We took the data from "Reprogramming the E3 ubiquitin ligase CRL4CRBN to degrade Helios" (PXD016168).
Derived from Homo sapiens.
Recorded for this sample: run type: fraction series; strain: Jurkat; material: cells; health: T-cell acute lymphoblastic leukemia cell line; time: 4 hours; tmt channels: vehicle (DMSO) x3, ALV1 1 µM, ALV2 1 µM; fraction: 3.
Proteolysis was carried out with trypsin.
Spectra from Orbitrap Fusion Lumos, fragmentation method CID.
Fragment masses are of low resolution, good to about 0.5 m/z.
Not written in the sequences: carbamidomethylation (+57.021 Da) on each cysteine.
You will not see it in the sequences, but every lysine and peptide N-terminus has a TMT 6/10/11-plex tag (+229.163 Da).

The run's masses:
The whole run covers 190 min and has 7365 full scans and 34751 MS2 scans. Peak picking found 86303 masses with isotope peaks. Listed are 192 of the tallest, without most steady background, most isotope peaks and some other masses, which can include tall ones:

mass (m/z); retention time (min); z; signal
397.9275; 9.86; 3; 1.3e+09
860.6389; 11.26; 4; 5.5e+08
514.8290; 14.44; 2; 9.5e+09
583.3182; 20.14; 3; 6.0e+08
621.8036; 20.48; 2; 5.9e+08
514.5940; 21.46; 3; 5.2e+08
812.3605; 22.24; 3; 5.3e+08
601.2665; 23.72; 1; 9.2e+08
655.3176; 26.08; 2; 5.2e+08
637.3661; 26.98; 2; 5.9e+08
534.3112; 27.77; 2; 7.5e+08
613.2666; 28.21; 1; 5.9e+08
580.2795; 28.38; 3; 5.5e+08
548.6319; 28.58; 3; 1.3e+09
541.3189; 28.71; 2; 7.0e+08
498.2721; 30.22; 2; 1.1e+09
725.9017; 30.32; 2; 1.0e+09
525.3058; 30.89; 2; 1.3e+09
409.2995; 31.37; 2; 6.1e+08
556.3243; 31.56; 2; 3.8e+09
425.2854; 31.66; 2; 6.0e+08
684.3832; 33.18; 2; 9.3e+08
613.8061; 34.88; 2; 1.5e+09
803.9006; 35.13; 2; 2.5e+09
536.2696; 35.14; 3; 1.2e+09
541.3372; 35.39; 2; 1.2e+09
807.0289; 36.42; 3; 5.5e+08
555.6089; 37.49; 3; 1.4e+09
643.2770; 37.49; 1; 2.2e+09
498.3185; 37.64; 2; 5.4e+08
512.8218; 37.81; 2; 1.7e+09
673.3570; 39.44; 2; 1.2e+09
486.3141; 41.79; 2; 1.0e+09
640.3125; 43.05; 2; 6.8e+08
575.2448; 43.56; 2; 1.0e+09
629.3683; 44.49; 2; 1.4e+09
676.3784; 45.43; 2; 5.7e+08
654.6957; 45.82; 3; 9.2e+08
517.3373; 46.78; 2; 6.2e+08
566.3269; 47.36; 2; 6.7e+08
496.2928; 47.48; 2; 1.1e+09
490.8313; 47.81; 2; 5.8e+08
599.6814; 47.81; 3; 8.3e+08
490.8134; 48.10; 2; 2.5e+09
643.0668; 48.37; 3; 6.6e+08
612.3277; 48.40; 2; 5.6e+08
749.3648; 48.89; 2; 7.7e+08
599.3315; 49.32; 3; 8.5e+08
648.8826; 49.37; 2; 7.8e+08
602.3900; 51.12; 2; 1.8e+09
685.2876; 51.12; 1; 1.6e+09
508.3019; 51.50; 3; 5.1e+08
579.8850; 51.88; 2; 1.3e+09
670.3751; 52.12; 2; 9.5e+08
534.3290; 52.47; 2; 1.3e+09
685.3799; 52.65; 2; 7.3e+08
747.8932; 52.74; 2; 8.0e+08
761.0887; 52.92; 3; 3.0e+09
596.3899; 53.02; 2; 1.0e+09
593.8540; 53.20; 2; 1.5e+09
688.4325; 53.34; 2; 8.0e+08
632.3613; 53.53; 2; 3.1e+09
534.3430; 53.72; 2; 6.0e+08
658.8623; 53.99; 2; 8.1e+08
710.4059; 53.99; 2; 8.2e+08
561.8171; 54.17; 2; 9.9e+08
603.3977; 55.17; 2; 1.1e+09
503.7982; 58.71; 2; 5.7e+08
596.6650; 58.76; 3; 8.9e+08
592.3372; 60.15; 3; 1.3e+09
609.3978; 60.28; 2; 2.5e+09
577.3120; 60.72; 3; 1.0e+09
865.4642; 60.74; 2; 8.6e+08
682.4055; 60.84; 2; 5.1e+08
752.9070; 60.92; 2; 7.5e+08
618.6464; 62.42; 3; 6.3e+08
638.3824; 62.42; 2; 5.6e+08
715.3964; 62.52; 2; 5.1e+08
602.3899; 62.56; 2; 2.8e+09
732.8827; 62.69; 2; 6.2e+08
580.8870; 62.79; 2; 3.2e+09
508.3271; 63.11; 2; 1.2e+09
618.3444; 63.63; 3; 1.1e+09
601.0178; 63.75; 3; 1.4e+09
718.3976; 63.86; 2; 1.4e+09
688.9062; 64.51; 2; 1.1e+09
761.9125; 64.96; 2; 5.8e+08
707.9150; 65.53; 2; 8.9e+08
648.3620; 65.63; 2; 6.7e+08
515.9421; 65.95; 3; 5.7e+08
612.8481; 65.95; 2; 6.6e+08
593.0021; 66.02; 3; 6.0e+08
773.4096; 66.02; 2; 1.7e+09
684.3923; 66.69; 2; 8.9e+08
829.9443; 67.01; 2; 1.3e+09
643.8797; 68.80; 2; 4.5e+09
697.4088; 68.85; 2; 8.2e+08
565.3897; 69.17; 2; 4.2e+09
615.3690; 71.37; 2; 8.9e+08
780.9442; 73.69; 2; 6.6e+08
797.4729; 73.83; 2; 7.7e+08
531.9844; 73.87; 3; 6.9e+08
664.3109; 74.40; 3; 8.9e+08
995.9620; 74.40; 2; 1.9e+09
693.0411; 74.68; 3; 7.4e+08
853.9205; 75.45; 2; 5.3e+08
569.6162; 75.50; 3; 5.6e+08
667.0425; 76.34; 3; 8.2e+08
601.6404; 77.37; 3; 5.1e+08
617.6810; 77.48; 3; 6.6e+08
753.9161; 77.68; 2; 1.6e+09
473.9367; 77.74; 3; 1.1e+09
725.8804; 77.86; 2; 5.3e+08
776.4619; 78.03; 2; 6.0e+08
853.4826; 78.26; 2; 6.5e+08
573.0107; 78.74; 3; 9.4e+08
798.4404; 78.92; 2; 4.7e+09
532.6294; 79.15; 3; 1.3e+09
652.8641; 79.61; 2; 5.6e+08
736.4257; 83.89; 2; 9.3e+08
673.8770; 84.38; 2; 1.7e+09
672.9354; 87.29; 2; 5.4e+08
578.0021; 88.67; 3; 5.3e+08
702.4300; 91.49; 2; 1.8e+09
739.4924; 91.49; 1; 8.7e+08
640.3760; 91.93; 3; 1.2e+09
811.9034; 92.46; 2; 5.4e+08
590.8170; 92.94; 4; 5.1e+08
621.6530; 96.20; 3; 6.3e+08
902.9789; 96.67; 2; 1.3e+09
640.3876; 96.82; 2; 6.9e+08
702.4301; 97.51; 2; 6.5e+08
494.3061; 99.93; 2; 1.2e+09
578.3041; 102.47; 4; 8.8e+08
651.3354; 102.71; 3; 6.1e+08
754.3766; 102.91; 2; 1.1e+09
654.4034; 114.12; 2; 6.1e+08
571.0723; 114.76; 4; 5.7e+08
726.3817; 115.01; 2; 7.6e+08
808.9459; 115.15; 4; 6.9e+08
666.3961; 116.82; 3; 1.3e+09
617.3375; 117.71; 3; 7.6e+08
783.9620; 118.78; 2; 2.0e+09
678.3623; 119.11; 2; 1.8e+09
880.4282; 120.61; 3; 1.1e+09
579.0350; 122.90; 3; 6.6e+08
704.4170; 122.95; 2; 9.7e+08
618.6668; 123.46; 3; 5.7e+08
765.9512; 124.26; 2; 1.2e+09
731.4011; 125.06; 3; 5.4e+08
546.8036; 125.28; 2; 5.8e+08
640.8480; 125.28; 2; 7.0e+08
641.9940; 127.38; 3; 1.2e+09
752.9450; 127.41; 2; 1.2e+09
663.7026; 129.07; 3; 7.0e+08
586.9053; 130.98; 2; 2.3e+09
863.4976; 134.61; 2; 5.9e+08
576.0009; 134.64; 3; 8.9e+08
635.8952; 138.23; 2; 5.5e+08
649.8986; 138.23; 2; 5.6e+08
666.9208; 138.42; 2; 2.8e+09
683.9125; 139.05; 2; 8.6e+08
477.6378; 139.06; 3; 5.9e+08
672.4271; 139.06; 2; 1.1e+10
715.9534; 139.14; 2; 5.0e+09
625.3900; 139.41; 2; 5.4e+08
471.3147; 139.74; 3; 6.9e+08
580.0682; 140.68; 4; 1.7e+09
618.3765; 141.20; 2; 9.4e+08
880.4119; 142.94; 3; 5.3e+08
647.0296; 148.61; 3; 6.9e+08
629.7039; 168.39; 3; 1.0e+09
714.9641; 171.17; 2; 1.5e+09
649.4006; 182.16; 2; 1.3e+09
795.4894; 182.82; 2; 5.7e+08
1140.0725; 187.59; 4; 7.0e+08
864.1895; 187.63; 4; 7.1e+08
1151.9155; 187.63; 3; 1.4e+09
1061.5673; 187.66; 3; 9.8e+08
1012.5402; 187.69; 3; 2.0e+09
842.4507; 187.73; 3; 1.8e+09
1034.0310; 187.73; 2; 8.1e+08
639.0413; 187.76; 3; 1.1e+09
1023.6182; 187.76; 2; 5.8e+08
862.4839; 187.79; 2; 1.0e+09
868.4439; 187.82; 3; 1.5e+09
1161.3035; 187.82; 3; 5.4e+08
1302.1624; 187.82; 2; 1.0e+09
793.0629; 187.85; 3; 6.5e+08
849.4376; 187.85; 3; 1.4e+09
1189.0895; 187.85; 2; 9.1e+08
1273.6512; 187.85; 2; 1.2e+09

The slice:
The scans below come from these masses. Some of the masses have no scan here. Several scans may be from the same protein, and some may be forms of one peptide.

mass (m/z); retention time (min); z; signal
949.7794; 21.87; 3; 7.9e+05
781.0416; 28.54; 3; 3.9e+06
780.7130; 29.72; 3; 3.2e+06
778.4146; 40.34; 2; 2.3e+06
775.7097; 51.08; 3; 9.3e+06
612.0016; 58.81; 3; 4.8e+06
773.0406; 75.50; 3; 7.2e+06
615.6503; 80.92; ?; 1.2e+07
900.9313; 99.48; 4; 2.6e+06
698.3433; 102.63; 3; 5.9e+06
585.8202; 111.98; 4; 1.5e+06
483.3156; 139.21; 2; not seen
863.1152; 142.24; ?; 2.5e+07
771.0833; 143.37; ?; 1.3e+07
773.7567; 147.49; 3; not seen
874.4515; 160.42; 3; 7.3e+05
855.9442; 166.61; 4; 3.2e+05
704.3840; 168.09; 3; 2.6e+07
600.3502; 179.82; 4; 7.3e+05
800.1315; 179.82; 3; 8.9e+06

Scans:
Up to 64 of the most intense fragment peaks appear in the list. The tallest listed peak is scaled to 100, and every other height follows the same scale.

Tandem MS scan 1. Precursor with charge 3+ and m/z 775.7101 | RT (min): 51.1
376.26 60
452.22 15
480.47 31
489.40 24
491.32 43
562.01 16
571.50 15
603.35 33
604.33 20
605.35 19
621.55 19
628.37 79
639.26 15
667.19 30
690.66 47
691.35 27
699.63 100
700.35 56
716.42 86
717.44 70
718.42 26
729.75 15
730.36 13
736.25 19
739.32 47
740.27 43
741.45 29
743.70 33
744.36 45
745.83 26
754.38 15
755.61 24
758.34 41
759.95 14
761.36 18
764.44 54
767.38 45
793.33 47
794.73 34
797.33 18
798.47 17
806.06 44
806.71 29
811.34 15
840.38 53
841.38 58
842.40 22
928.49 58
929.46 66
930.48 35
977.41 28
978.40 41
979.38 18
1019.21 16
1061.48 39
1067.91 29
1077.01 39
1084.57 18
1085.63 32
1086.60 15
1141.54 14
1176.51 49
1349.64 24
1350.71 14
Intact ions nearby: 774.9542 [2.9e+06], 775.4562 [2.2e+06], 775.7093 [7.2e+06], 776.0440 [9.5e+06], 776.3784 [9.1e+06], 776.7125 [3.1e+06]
ID: NMQLPN[Deamidated]GVTYHTGTYQDR, probability 0.40; else N[Deamidated]MQLPNGVTYHTGTYQDR, probability 0.10; else something unlisted, probability 0.50
Annotation for the leading candidate: 489.40 y8++; 603.35 b3; 621.55 y10++; 699.63 y12++; 716.42 b4; 739.32 y6; 743.70 b11++; 840.38 y7; 928.49 b6; 977.41 y8; 1084.57 b8

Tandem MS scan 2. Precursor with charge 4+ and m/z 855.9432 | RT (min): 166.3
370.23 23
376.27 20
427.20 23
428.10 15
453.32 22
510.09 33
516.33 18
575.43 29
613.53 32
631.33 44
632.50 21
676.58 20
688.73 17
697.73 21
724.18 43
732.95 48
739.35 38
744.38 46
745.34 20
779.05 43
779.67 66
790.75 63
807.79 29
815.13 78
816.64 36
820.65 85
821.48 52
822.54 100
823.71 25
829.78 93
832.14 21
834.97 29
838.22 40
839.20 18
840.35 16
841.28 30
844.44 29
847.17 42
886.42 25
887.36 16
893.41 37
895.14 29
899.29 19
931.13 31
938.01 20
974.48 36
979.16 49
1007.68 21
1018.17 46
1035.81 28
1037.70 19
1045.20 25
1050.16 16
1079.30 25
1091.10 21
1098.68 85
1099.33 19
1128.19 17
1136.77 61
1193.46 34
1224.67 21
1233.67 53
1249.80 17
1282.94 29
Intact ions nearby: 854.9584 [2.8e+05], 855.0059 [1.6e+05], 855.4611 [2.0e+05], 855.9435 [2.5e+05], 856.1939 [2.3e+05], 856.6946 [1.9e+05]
ID: HAVSDPSILDSLDLNEDEREVLIN[Deamidated]NINR, probability 0.70; else HAVSDPSILDSLDLNEDEREVLINN[Deamidated]INR, probability 0.15; else HAVSDPSILDSLDLNEDEREVLINNIN[Deamidated]R, probability 0.10
Annotation for the leading candidate: 370.23 b5++; 516.33 y4; 575.43 b9++; 631.33 y5; 632.50 y5 13C; 676.58 b11++; 732.95 b12++; 739.35 b5; 744.38 y6; 745.34 y6 13C; 779.67 b19+++; 822.54 b20+++; 847.17 b14++; 893.41 b22+++; 895.14 b15-H2O++ or y23+++; 931.13 b23+++; 979.16 y16++; 1035.81 y17++; 1079.30 y18++; 1136.77 y19++; 1193.46 y20++; 1249.80 y21++; 1282.94 b21++

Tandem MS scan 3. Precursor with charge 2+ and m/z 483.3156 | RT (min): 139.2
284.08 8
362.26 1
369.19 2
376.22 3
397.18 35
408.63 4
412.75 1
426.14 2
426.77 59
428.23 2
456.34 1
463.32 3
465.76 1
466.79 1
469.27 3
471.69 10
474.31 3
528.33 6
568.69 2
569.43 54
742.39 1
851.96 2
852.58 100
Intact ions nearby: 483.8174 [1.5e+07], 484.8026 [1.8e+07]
ID: unidentified

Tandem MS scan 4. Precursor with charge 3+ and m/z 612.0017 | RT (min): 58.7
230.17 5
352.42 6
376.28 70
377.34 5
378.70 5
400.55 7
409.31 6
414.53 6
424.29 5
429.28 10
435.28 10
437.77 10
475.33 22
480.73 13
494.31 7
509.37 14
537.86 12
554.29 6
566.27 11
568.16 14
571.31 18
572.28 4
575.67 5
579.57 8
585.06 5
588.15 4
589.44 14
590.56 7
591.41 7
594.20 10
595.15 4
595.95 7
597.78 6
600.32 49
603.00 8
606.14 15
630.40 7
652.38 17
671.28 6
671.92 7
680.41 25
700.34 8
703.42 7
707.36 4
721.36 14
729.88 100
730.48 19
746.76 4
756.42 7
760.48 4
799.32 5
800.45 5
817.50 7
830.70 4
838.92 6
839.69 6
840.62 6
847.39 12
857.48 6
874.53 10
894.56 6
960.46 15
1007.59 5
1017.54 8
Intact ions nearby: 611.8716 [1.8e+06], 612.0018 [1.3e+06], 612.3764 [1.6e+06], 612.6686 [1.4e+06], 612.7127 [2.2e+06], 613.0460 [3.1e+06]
ID: SEALGCLGGGNNVK, probability 0.99
Annotation: 376.28 y1; 377.34 y1 13C; 437.77 y7++; 475.33 y2; 480.73 b7++; 494.31 y8++; 509.37 b8++; 537.86 b9++; 566.27 b10++; 571.31 y3-H2O; 572.28 y3-H2O 13C; 589.44 y3; 603.00 y10++; 606.14 p-H2O+++; 630.40 b4; 680.41 b12++; 703.42 y4; 721.36 b13-H2O++ or b13-NH3++; 729.88 b13++; 760.48 y5; 800.45 y6-NH3; 817.50 y6; 847.39 b6; 857.48 y7-NH3; 874.53 y7; 960.46 b7; 1017.54 b8

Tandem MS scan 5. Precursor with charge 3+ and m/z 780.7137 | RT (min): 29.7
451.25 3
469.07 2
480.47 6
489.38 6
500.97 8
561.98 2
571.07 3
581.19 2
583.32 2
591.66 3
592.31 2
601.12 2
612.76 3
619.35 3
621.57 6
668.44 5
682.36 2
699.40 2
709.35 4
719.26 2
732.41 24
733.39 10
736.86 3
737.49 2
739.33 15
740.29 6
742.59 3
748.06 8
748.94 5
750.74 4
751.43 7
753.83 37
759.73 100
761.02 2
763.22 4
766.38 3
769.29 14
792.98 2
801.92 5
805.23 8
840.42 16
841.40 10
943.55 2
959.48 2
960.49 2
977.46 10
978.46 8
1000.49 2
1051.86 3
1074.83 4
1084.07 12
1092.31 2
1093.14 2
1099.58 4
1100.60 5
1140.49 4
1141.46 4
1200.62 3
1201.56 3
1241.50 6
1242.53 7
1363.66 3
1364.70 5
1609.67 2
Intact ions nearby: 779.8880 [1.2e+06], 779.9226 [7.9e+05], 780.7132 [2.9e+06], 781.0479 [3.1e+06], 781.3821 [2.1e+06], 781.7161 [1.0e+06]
ID: NM[Oxidation]QLPNGVTYHTGTYQDR, probability 0.99
Annotation: 489.38 y8++; 500.97 b7++; 581.19 y4; 619.35 b3; 682.36 y5; 699.40 y12++; 732.41 b4; 733.39 b4 13C; 739.33 y6; 740.29 y6 13C; 840.42 y7; 841.40 y7 13C; 943.55 b6; 959.48 y8-H2O; 977.46 y8; 978.46 y8 13C; 1000.49 b7; 1099.58 b8; 1140.49 y9; 1200.62 b9; 1201.56 b9 13C; 1241.50 y10; 1363.66 b10

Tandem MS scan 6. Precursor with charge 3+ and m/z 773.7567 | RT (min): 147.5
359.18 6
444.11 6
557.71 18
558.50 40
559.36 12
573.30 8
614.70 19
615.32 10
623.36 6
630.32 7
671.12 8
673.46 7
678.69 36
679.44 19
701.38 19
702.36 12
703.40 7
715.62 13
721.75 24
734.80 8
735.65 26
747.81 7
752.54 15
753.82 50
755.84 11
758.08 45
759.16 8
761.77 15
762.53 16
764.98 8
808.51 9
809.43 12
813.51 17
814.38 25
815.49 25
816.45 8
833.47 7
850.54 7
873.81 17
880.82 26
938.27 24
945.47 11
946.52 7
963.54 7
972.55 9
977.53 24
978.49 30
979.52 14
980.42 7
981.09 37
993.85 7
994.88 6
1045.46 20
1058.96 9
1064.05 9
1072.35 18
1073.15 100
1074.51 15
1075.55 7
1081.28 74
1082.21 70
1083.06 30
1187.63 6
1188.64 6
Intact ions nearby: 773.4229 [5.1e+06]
ID: unassigned

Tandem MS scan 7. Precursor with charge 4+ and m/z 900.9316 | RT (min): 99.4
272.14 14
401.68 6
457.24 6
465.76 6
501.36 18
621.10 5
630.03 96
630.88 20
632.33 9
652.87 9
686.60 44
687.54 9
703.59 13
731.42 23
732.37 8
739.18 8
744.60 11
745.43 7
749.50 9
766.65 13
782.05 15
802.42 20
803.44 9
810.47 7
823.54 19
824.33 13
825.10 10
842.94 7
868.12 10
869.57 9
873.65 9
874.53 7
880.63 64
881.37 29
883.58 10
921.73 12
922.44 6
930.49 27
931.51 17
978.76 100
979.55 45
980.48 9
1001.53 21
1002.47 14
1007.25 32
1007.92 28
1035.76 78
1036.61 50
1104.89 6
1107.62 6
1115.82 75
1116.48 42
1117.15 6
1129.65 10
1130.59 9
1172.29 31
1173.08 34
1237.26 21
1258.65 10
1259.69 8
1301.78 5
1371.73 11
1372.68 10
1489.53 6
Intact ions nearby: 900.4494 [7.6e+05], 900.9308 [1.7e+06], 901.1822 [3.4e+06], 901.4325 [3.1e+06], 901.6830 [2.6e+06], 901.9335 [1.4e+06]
ID: SLSDVAQAQELCGGPVPGEAPN[Deamidated]GQGCLHPGDPR, probability 0.70; else SLSDVAQAQELCGGPVPGEAPNGQ[Deamidated]GCLHPGDPR, probability 0.05; else something unlisted, probability 0.25
Annotation for the leading candidate: 272.14 y2; 401.68 b6++; 465.76 b7++; 501.36 b8++; 630.03 b10++; 632.33 b4; 652.87 y19+++; 686.60 b11++; 703.59 y13++; 731.42 b5; 732.37 b5 13C; 782.05 y23+++; 802.42 b6; 803.44 b6 13C; 880.63 y17++; 921.73 b16++; 930.49 b7; 931.51 b7 13C; 978.76 y19++; 1001.53 b8; 1002.47 b8 13C; 1007.25 y20++; 1035.76 y21++; 1115.82 y22++; 1129.65 b9; 1172.29 y23++; 1258.65 b10; 1259.69 b10 13C; 1371.73 b11; 1372.68 b11 13C

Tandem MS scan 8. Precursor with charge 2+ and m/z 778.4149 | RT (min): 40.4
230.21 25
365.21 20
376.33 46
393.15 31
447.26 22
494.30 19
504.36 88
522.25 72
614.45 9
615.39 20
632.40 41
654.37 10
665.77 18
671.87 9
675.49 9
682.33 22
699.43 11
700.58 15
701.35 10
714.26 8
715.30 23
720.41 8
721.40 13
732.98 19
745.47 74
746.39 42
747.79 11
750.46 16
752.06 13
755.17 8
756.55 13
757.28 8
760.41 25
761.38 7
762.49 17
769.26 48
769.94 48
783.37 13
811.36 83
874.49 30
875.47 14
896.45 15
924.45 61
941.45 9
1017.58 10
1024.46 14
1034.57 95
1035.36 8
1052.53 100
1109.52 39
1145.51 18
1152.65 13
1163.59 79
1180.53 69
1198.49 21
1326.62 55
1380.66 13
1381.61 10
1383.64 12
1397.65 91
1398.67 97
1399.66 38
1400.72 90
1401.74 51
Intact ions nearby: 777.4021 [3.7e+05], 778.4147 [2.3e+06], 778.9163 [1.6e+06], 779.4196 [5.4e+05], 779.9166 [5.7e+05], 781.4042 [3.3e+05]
ID: YECELQGAK, probability 0.99
Annotation: 365.21 a1; 376.33 y1; 393.15 b1; 447.26 y2; 494.30 a2; 504.36 y3; 522.25 b2; 615.39 y4-NH3; 632.40 y4; 654.37 a3; 682.33 b3; 745.47 y5; 746.39 y5 13C; 769.26 p-H2O++; 783.37 a4; 811.36 b4; 874.49 y6; 875.47 y6 13C; 896.45 a5; 924.45 b5; 1017.58 y7-NH3; 1024.46 a6; 1034.57 y7; 1052.53 b6; 1109.52 b7; 1145.51 y8-H2O; 1163.59 y8; 1180.53 b8

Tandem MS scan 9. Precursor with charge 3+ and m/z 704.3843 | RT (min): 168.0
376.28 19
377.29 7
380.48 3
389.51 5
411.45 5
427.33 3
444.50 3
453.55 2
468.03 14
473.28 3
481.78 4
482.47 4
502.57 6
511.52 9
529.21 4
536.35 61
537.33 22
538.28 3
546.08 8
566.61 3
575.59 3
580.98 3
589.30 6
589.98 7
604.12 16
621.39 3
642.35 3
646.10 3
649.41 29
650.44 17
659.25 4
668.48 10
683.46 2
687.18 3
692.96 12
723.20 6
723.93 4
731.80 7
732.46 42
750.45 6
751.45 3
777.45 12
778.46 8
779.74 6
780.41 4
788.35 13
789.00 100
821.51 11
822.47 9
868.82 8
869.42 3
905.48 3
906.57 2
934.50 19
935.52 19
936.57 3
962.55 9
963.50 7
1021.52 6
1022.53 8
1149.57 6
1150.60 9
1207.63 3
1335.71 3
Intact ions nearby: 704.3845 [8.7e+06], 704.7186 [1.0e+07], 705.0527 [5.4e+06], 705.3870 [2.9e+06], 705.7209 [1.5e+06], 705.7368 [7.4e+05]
ID: FPFEALSQGQQLCK, probability 0.99
Annotation: 376.28 y1; 468.03 b6++; 481.78 y6++; 511.52 b7++; 536.35 y2; 537.33 y2 13C; 589.30 y8++; 604.12 b9++; 621.39 b3; 646.10 y9++; 649.41 y3; 750.45 b4; 751.45 b4 13C; 777.45 y4; 778.46 y4 13C; 788.35 b12++; 821.51 b5; 905.48 y5; 934.50 b6; 962.55 y6; 963.50 y6 13C; 1021.52 b7; 1149.57 b8

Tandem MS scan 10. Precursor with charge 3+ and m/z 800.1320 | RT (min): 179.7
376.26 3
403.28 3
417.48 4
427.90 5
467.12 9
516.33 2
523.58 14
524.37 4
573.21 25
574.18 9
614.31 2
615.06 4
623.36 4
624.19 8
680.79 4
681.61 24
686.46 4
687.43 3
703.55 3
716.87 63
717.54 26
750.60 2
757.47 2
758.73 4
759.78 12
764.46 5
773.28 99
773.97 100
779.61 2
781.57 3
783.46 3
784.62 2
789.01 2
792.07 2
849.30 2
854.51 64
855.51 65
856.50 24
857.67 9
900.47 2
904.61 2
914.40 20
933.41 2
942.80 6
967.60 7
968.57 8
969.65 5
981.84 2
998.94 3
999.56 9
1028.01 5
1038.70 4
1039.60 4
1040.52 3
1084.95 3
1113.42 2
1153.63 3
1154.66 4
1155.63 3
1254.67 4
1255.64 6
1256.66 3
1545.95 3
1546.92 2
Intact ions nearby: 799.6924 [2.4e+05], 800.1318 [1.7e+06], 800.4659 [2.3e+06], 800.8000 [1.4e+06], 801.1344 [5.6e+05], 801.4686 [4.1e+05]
ID: AHPQGLVLVTDAIPALGLGNGR, probability 0.99
Annotation: 403.28 y4; 417.48 b6++; 427.90 y9++; 467.12 b7++; 516.33 y5; 523.58 b8++; 573.21 y6 or b9++; 623.36 b10++; 686.46 y7; 716.87 b12++; 757.47 y8; 773.28 b13++; 783.46 y16++; 854.51 y9; 914.40 b7-H2O; 967.60 y10; 998.94 b18++; 1038.70 y11; 1153.63 y12; 1254.67 y13

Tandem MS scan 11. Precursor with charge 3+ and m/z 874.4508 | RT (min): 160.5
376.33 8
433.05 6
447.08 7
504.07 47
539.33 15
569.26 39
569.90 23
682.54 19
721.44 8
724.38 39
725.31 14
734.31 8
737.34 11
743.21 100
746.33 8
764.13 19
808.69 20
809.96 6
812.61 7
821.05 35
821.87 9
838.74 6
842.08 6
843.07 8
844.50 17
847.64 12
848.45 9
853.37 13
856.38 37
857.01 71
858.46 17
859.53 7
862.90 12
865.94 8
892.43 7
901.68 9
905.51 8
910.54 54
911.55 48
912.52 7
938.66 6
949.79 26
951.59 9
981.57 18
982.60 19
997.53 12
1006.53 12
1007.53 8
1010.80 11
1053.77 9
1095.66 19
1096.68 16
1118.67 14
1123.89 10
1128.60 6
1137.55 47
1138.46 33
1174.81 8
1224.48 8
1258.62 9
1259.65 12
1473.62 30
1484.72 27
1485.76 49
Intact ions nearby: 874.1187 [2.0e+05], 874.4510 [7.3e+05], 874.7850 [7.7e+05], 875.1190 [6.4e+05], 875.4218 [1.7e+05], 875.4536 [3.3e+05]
ID: HGN[Deamidated]GQPANMPEYNAPALLELVR, probability 0.80; else HGNGQPAN[Deamidated]MPEYNAPALLELVR, probability 0.10
Annotation for the leading candidate: 504.07 b8++; 539.33 b3; 569.26 b9++; 682.54 b11++; 724.38 b5; 725.31 b5 13C; 743.21 y13++; 764.13 b12++; 808.69 y14++; 821.05 b13++; 856.38 b14++; 865.94 y15++; 910.54 y8; 949.79 y17++; 981.57 y9; 1006.53 b8; 1007.53 b8 13C; 1053.77 b18++; 1095.66 y10; 1096.68 y10 13C; 1137.55 b9; 1138.46 b9 13C; 1174.81 b20++; 1224.48 b21++; 1258.62 y11; 1484.72 y13

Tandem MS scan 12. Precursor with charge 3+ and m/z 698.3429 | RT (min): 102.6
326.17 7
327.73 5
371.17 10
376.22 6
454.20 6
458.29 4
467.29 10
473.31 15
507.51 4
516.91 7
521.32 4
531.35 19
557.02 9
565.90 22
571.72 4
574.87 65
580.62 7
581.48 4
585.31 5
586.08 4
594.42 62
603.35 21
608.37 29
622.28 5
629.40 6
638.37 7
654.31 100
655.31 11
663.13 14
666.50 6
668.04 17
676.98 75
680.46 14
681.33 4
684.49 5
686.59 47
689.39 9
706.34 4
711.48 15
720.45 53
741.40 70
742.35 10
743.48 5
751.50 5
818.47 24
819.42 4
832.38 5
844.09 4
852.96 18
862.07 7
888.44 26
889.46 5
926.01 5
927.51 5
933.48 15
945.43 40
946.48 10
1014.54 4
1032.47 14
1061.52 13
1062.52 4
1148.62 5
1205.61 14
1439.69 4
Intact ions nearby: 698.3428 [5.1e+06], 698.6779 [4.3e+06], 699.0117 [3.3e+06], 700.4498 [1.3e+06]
ID: FGSSPLDQSGFSPSVQSH, probability 0.99
Annotation: 327.73 y6++; 371.17 y3; 467.29 b7++; 473.31 y9++; 516.91 y10++; 521.32 b3; 531.35 b8++; 565.90 b9-H2O++; 571.72 y11-H2O++; 574.87 b9++; 594.42 b10-H2O++; 603.35 b10++; 608.37 b4; 629.40 y12-H2O++; 638.37 y12++; 654.31 y6; 655.31 y6 13C; 668.04 b11-H2O++; 676.98 b11++; 711.48 b12-H2O++; 720.45 b12++; 741.40 y7; 742.35 y7 13C; 818.47 b6; 819.42 b6 13C; 852.96 b15-H2O++; 862.07 b15++; 888.44 y8; 889.46 y8 13C; 926.01 b16++; 927.51 y9-H2O; 933.48 b7; 945.43 y9; 946.48 y9 13C; 1014.54 y10-H2O; 1032.47 y10; 1061.52 b8; 1062.52 b8 13C; 1148.62 b9; 1205.61 b10; 1439.69 b12

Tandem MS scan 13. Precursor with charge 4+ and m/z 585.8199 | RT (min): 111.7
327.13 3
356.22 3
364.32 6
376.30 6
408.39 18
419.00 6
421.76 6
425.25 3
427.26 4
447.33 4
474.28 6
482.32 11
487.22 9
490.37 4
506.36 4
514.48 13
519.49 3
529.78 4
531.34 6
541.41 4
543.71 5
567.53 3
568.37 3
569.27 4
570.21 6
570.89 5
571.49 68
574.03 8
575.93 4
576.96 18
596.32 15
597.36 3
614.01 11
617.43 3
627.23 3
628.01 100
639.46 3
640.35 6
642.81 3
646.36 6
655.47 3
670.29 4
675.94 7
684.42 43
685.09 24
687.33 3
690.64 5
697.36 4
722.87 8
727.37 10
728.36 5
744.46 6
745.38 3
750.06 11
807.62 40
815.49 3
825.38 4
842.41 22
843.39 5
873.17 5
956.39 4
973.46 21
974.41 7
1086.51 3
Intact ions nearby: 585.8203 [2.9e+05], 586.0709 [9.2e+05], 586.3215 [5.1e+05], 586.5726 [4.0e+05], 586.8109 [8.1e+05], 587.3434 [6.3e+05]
ID: DIKPDNILMDMNGHIR, probability 0.99
Annotation: 408.39 b3++; 425.25 y3; 482.32 y4; 487.22 y8++; 514.48 b5++; 571.49 b6++; 596.32 y5; 597.36 y5 13C; 628.01 b7++; 684.42 b8++; 727.37 y6; 728.36 y6 13C; 750.06 b9++; 807.62 b10++; 815.49 b3; 825.38 y7-NH3; 842.41 y7; 843.39 y7 13C; 873.17 b11++; 973.46 y8; 974.41 y8 13C; 1086.51 y9

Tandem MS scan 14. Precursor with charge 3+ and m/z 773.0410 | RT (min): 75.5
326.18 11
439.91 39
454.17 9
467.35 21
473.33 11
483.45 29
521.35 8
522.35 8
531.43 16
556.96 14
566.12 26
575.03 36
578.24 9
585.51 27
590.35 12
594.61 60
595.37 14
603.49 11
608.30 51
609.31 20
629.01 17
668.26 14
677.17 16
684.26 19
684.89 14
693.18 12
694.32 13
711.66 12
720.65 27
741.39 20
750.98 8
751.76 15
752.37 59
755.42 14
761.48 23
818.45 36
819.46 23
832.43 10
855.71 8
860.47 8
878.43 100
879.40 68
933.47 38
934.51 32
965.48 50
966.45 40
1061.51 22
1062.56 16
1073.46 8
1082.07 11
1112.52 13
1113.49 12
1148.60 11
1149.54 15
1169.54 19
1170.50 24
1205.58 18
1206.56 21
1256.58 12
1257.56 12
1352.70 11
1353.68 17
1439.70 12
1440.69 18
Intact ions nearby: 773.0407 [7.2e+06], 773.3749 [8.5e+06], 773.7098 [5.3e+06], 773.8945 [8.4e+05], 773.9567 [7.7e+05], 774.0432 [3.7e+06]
Relative to scan 12, the neutral mass is about 224.09 Da heavier. Recurring here: that scan's b7, b8, b8++, b9, b10, b10++, b12 and b12++. Shifted by that mass, divided by the ion's charge: scan 12's y6 to 878.43 (y8 here), y6++ to 439.91 (y8++ here), y7 to 965.48 (y9 here), y8 to 1112.52 (y10 here), y9 to 1169.54 (y11 here).
ID: FGSSPLDQSGFSPSVQSHSH, probability 0.99
Annotation: 439.91 y8++; 467.35 b7++ or y4; 483.45 y9++; 521.35 b3; 522.35 b8-H2O++; 531.43 b8++; 556.96 y10++; 578.24 y5-NH3; 585.51 y11++; 590.35 b4-H2O; 594.61 b10-H2O++; 603.49 b10++; 608.30 b4; 609.31 b4 13C; 629.01 y12++ or y18+++; 693.18 y13++; 694.32 y6; 720.65 b12++; 741.39 y14-H2O++; 818.45 b6; 819.46 b6 13C; 855.71 y16++; 860.47 y8-H2O; 878.43 y8; 879.40 y8 13C; 933.47 b7; 965.48 y9; 1061.51 b8; 1062.56 b8 13C; 1112.52 y10; 1148.60 b9; 1169.54 y11; 1205.58 b10; 1256.58 y12; 1352.70 b11; 1439.70 b12

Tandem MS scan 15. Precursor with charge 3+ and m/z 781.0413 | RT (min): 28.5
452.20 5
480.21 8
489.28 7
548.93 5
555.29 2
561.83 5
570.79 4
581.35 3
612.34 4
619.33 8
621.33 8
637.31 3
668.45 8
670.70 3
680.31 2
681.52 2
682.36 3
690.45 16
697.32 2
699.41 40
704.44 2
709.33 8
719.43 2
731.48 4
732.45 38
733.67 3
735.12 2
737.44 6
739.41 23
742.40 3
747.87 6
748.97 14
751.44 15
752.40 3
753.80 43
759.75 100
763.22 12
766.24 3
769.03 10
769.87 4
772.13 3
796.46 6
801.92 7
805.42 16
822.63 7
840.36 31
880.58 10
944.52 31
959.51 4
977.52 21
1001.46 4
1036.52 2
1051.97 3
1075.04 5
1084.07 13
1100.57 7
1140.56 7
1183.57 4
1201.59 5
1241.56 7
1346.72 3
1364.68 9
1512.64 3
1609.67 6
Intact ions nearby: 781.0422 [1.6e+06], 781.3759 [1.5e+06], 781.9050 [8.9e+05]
Compared with scan 5, this peptide measures about 0.98 Da heavier. Shared peaks include that scan's y5, y6, y7, y8, y8++, y9, y10 and y12++.
ID: NM[Oxidation]QLPN[Deamidated]GVTYHTGTYQDR, probability 0.99
Annotation: 489.28 y8++; 561.83 y9-H2O++; 570.79 y9++; 581.35 y4; 619.33 b3; 621.33 y10++; 682.36 y5; 690.45 y12-H2O++; 699.41 y12++; 704.44 a4; 732.45 b4; 739.41 y6; 742.40 b11-H2O++; 747.87 y13-H2O++; 751.44 b11++; 801.92 b12++; 805.42 y14++; 840.36 y7; 944.52 b6; 959.51 y8-H2O; 977.52 y8; 1001.46 b7; 1075.04 b17-H2O++; 1084.07 b17++; 1100.57 b8; 1140.56 y9; 1201.59 b9; 1241.56 y10; 1346.72 b10-H2O; 1364.68 b10; 1512.64 y13; 1609.67 y14

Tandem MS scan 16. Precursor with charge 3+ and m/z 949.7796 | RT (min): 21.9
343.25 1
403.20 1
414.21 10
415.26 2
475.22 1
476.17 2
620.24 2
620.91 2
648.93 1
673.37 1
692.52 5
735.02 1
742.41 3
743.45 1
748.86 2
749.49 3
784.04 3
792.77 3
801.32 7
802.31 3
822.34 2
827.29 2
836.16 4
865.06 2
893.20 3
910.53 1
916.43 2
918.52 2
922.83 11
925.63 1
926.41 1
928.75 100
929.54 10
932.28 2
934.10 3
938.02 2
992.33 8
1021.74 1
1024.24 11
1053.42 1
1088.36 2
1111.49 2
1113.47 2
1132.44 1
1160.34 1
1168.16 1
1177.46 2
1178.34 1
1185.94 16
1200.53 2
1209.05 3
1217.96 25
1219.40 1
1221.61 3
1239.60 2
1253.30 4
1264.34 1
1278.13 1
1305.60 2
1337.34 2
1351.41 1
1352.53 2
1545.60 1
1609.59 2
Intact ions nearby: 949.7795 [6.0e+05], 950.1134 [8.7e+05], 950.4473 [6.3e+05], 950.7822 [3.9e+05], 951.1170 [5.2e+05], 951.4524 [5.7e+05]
ID: RQPMPSPSEGSLSSGGM[Oxidation]DQGSDAPAR, probability 0.99
Annotation: 414.21 y4; 415.26 y4 13C; 692.52 b11++; 742.41 b4; 743.45 b4 13C; 801.32 y8; 802.31 y8 13C; 836.16 b14++; 893.20 b16++; 1024.24 b18++; 1177.46 y12; 1178.34 y12 13C; 1217.96 b22++; 1221.61 b9-H2O; 1239.60 b9; 1253.30 b23++

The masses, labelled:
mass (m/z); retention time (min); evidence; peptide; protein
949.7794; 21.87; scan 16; RQPMPSPSEGSLSSGGM[Oxidation]DQGSDAPAR; CDC42BPA
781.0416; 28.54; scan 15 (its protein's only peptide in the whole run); NM[Oxidation]QLPN[Deamidated]GVTYHTGTYQDR; MED30 (rests on one peptide)
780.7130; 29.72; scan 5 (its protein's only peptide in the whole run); NM[Oxidation]QLPNGVTYHTGTYQDR; MED30 (rests on one peptide)
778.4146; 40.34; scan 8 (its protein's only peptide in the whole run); YECELQGAK; BRMS1 (rests on one peptide)
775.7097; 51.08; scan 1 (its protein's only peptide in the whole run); NMQLPN[Deamidated]GVTYHTGTYQDR (only a guess); MED30, if the peptide is right (rests on one peptide)
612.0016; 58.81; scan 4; SEALGCLGGGNNVK; CEP192
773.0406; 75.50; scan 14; FGSSPLDQSGFSPSVQSHSH; RBM7
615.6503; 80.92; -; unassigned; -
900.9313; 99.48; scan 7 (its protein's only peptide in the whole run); SLSDVAQAQELCGGPVPGEAPN[Deamidated]GQGCLHPGDPR (uncertain); PASK, if the peptide is right (rests on one peptide)
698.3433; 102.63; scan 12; FGSSPLDQSGFSPSVQSH; RBM7
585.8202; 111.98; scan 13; DIKPDNILMDMNGHIR; CDC42BPA
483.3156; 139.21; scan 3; unassigned; -
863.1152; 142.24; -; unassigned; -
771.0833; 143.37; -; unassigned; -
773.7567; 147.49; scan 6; unassigned; -
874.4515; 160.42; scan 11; HGN[Deamidated]GQPANMPEYNAPALLELVR (site uncertain); AMOTL1
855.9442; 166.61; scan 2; HAVSDPSILDSLDLNEDEREVLIN[Deamidated]NINR (site uncertain); EIF2S1
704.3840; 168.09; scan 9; FPFEALSQGQQLCK; FAM76A
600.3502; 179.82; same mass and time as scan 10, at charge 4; AHPQGLVLVTDAIPALGLGNGR; AMDHD2
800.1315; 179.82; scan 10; AHPQGLVLVTDAIPALGLGNGR; AMDHD2

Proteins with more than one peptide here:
- Scans 12 and 14: 2 peptides of RNA-binding protein 7 (RBM7, Q9Y580). These scans cover residues 160-179 of its 266 residues.
- Scans 13 and 16: 2 peptides of Serine/threonine-protein kinase MRCK alpha (CDC42BPA, Q5VT25). These scans cover residues 201-216 and 1659-1684 of its 1732 residues.